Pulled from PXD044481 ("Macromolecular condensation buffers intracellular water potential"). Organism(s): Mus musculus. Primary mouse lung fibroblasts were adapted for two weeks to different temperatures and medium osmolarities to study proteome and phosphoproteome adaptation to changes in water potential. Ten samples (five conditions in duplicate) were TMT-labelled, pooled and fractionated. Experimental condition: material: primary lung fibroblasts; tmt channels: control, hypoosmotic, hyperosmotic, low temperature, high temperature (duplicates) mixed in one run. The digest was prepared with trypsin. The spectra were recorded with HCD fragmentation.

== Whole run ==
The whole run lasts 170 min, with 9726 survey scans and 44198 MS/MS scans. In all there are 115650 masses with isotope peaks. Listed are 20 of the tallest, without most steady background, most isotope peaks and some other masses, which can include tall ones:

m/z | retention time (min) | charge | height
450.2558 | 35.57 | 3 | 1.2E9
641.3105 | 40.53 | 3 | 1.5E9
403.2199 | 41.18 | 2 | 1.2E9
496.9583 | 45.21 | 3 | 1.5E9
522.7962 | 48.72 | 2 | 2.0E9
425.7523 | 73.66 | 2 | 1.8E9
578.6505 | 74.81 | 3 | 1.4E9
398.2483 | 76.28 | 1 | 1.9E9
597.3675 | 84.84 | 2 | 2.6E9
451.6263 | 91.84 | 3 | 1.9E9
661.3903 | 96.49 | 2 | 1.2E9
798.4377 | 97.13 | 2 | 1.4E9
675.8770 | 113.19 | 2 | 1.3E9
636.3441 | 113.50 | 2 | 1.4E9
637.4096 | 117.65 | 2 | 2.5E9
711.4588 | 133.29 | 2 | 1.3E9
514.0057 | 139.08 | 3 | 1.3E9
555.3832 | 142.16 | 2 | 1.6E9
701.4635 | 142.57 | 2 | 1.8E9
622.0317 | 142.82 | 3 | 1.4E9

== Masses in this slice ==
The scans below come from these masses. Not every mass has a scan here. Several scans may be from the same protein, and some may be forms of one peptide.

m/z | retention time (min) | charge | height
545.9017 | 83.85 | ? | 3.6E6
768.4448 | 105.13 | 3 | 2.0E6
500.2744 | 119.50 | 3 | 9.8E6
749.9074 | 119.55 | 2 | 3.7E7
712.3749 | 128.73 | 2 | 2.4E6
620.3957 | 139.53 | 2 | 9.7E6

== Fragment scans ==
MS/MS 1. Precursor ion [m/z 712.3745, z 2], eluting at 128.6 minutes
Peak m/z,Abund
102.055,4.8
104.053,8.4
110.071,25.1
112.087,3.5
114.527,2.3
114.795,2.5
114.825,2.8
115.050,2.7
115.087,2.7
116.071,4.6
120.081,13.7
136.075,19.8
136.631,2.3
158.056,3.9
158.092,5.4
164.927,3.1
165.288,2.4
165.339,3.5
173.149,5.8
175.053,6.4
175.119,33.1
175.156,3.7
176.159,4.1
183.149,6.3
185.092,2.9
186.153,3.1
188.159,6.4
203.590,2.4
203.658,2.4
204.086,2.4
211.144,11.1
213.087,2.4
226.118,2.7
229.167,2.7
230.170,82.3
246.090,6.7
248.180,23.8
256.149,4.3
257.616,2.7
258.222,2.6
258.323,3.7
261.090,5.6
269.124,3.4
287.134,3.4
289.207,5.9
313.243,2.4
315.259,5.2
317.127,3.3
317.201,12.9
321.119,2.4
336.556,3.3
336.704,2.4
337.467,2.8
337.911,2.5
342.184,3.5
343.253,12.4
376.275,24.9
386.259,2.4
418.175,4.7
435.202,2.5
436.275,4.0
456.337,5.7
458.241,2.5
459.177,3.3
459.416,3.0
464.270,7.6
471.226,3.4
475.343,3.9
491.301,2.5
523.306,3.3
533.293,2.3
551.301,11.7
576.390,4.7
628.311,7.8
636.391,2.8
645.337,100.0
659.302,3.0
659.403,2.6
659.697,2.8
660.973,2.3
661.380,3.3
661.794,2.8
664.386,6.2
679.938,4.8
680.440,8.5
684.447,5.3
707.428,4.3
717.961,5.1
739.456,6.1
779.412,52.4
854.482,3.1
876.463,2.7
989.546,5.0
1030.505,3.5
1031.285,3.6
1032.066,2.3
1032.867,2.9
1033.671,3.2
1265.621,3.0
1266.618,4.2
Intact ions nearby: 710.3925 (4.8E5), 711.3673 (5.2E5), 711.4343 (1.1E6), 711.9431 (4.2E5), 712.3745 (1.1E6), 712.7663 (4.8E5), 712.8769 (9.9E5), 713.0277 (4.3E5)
Rank 1: (+229.16)-SFSLDPLMER [0.99]
Peaks accounted for:
y1	175.119
y3	435.202
y5	645.337
b1	317.201
b2	464.270
b3	551.301
b4	664.386
b5	779.412
b6	876.463
b7	989.546
y1-NH3	158.092
y2-NH3	287.134
y3-NH3	418.175
y5-NH3	628.311
b3-H2O	533.293
a1	289.207
a2	436.275
a3	523.306
a4	636.391
int(PLM)	342.184
int(PLME)	471.226
Imm-E	102.055
Imm-M	104.053
Imm-R-NH3	112.087
Imm-F	120.081
whole tag	230.170

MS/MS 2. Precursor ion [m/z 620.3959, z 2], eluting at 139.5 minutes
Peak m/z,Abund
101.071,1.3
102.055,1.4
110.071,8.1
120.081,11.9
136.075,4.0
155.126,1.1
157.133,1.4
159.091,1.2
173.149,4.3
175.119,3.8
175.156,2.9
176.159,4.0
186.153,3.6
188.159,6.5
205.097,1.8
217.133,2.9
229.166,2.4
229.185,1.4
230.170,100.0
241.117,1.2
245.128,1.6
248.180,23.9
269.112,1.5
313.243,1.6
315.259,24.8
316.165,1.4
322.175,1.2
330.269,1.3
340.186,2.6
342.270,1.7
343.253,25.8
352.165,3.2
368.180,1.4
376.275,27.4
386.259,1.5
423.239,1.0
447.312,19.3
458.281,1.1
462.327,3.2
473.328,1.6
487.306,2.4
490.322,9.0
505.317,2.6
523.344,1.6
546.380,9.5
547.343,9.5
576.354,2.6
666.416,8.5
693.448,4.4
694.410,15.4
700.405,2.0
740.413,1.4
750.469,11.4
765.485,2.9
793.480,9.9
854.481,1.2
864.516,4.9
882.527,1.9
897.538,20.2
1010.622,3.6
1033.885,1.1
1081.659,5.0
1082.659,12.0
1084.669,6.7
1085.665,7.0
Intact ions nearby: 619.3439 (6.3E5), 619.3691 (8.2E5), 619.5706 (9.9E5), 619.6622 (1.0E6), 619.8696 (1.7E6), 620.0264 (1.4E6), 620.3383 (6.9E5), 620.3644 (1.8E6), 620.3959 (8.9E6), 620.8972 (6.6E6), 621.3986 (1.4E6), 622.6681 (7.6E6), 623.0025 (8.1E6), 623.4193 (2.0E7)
Rank 1: (+229.16)-IFGFVAK(+229.16) [0.99]
Peaks accounted for:
y1	376.275
y2	447.312
y3	546.380
y4	693.448
y5	750.469
y6	897.538
b1	343.253
b2	490.322
b3	547.343
b4	694.410
b5	793.480
b6	864.516
a1	315.259
a2	462.327
a4	666.416
a5	765.485
int(FG)	205.097
int(FGF)	352.165
Imm-F	120.081
whole tag	230.170

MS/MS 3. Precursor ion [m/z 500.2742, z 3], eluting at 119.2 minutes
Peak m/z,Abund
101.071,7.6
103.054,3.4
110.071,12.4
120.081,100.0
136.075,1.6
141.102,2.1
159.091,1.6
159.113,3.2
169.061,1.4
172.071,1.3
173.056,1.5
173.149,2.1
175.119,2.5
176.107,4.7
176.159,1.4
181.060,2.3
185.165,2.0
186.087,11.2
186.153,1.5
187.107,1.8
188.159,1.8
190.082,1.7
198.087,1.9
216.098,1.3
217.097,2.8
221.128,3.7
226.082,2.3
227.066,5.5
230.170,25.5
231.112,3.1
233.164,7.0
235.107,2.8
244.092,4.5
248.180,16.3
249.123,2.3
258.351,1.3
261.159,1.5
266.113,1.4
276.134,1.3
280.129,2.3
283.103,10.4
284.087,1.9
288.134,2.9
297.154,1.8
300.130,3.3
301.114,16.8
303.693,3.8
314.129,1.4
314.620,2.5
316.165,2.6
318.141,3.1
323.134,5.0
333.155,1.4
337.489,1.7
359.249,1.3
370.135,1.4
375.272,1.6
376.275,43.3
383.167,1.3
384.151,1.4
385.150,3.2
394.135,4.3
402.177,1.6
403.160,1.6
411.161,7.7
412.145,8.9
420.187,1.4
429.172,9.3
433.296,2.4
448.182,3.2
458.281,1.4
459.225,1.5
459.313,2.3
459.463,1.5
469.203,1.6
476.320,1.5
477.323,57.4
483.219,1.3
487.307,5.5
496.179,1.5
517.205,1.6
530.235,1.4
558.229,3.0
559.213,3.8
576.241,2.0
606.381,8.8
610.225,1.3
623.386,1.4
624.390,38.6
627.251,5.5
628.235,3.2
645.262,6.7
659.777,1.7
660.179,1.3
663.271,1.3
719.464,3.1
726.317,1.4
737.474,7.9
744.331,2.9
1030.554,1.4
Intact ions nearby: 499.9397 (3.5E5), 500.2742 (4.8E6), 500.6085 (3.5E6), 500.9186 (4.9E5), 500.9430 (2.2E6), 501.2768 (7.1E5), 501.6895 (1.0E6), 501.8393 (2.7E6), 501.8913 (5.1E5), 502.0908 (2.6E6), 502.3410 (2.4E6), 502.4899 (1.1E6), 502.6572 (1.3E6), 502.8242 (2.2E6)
Rank 1: QDGQFSVLFTK(+229.16) [0.99]
Peaks accounted for:
y1	376.275
y2	477.323
y3	624.390
y4	737.474
b2	244.092
b3	301.114
b4	429.172
b5	576.241
b6	663.271
y1-NH3	359.249
y2-H2O	459.313
y3-H2O	606.381
y3-H2O++	303.693
y4-H2O	719.464
b2-H2O	226.082
b2-NH3	227.066
b3-H2O	283.103
b3-NH3	284.087
b4-H2O	411.161
b4-NH3	412.145
b5-H2O	558.229
b5-NH3	559.213
b6-H2O	645.262
b7-H2O	744.331
a1	101.071
a2	216.098
int(SV-CO)	159.113
int(DG)	173.056
int(GQ)	186.087
int(SV)	187.107
int(FS-H2O)	217.097
int(FT-CO)	221.128
int(FT-H2O)	231.112
int(LF-CO)	233.164
int(FS)	235.107
int(FT)	249.123
int(LF)	261.159
int(QF)	276.134
int(GQF)	333.155
int(GQFS)	420.187
int(DGQF)	448.182
Imm-F	120.081
whole tag	230.170

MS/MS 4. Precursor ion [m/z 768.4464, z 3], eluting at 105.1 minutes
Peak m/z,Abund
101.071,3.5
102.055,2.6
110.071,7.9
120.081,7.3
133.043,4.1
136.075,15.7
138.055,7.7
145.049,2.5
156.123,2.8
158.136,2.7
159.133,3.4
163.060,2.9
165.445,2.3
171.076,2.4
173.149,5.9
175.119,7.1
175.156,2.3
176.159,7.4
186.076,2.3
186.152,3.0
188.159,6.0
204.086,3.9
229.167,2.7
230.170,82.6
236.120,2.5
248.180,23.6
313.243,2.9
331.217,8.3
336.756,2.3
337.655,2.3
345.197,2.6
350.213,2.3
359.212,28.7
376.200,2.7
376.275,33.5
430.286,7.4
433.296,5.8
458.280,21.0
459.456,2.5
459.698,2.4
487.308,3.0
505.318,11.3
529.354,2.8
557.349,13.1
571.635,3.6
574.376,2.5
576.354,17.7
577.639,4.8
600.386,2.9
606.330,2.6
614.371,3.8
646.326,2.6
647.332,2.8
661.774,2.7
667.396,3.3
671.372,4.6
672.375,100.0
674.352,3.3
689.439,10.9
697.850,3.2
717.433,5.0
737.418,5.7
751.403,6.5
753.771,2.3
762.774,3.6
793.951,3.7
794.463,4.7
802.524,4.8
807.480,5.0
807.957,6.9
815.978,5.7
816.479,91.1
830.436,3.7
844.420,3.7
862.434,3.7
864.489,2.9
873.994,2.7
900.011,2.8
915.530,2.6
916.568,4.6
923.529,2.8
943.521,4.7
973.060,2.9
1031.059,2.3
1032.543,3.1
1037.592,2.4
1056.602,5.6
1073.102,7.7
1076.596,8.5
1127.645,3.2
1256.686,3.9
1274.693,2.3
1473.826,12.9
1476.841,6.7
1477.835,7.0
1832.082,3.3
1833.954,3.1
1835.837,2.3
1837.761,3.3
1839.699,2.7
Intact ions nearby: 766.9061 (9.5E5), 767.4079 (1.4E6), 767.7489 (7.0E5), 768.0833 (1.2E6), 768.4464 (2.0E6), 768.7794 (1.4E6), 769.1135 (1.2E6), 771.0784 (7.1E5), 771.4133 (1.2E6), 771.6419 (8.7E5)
Rank 1: (+229.16)-EVVDPTK(+229.16)C(+57.02)NLLAEK(+229.16) [0.99]
Peaks accounted for:
y1	376.275
y2	505.318
y3	576.354
y4	689.439
y5	802.524
y6	916.568
y7	1076.596
y8++	717.433
y10++	816.479
y11++	873.994
y12++	923.529
y13++	973.060
b1	359.212
b2	458.280
b3	557.349
b4	672.375
b7++	614.371
b9++	751.403
b10++	807.957
b11++	864.489
b12++	900.011
y2-H2O	487.308
y10-H2O++	807.480
a1	331.217
a2	430.286
a3	529.354
parent-NH3+++	762.774
int(PTK(+229.16)C(+57.02)N)	830.436
int(PTK(+229.16)C(+57.02)NL)	943.521
Imm-E	102.055
Imm-C(cam)	133.043
whole tag	230.170

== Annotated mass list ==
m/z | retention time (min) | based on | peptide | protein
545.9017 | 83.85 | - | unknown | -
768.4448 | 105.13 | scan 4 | (+229.16)-EVVDPTK(+229.16)C(+57.02)NLLAEK(+229.16) | AHSG of Bos taurus, a contaminant
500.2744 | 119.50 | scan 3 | QDGQFSVLFTK(+229.16) | AHSG of Bos taurus, a contaminant
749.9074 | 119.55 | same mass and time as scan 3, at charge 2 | QDGQFSVLFTK(+229.16) | AHSG of Bos taurus, a contaminant
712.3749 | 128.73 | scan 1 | (+229.16)-SFSLDPLMER | Tns2
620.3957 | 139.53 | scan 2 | (+229.16)-IFGFVAK(+229.16) | Tns2 (or a close relative)

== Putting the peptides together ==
- Scans 1 and 2: 2 peptides of Tensin-2 (Tns2, Q8CGB6). These scans cover residues 118-127 and 1356-1362 of its 1400 residues. 1 of the peptides could also come from a close relative.
- Scans 3 and 4: 2 peptides of Alpha-2-HS-glycoprotein (AHSG, P12763, Bos taurus), a common contaminant. These scans cover residues 121-131 and 212-225 of its 359 residues.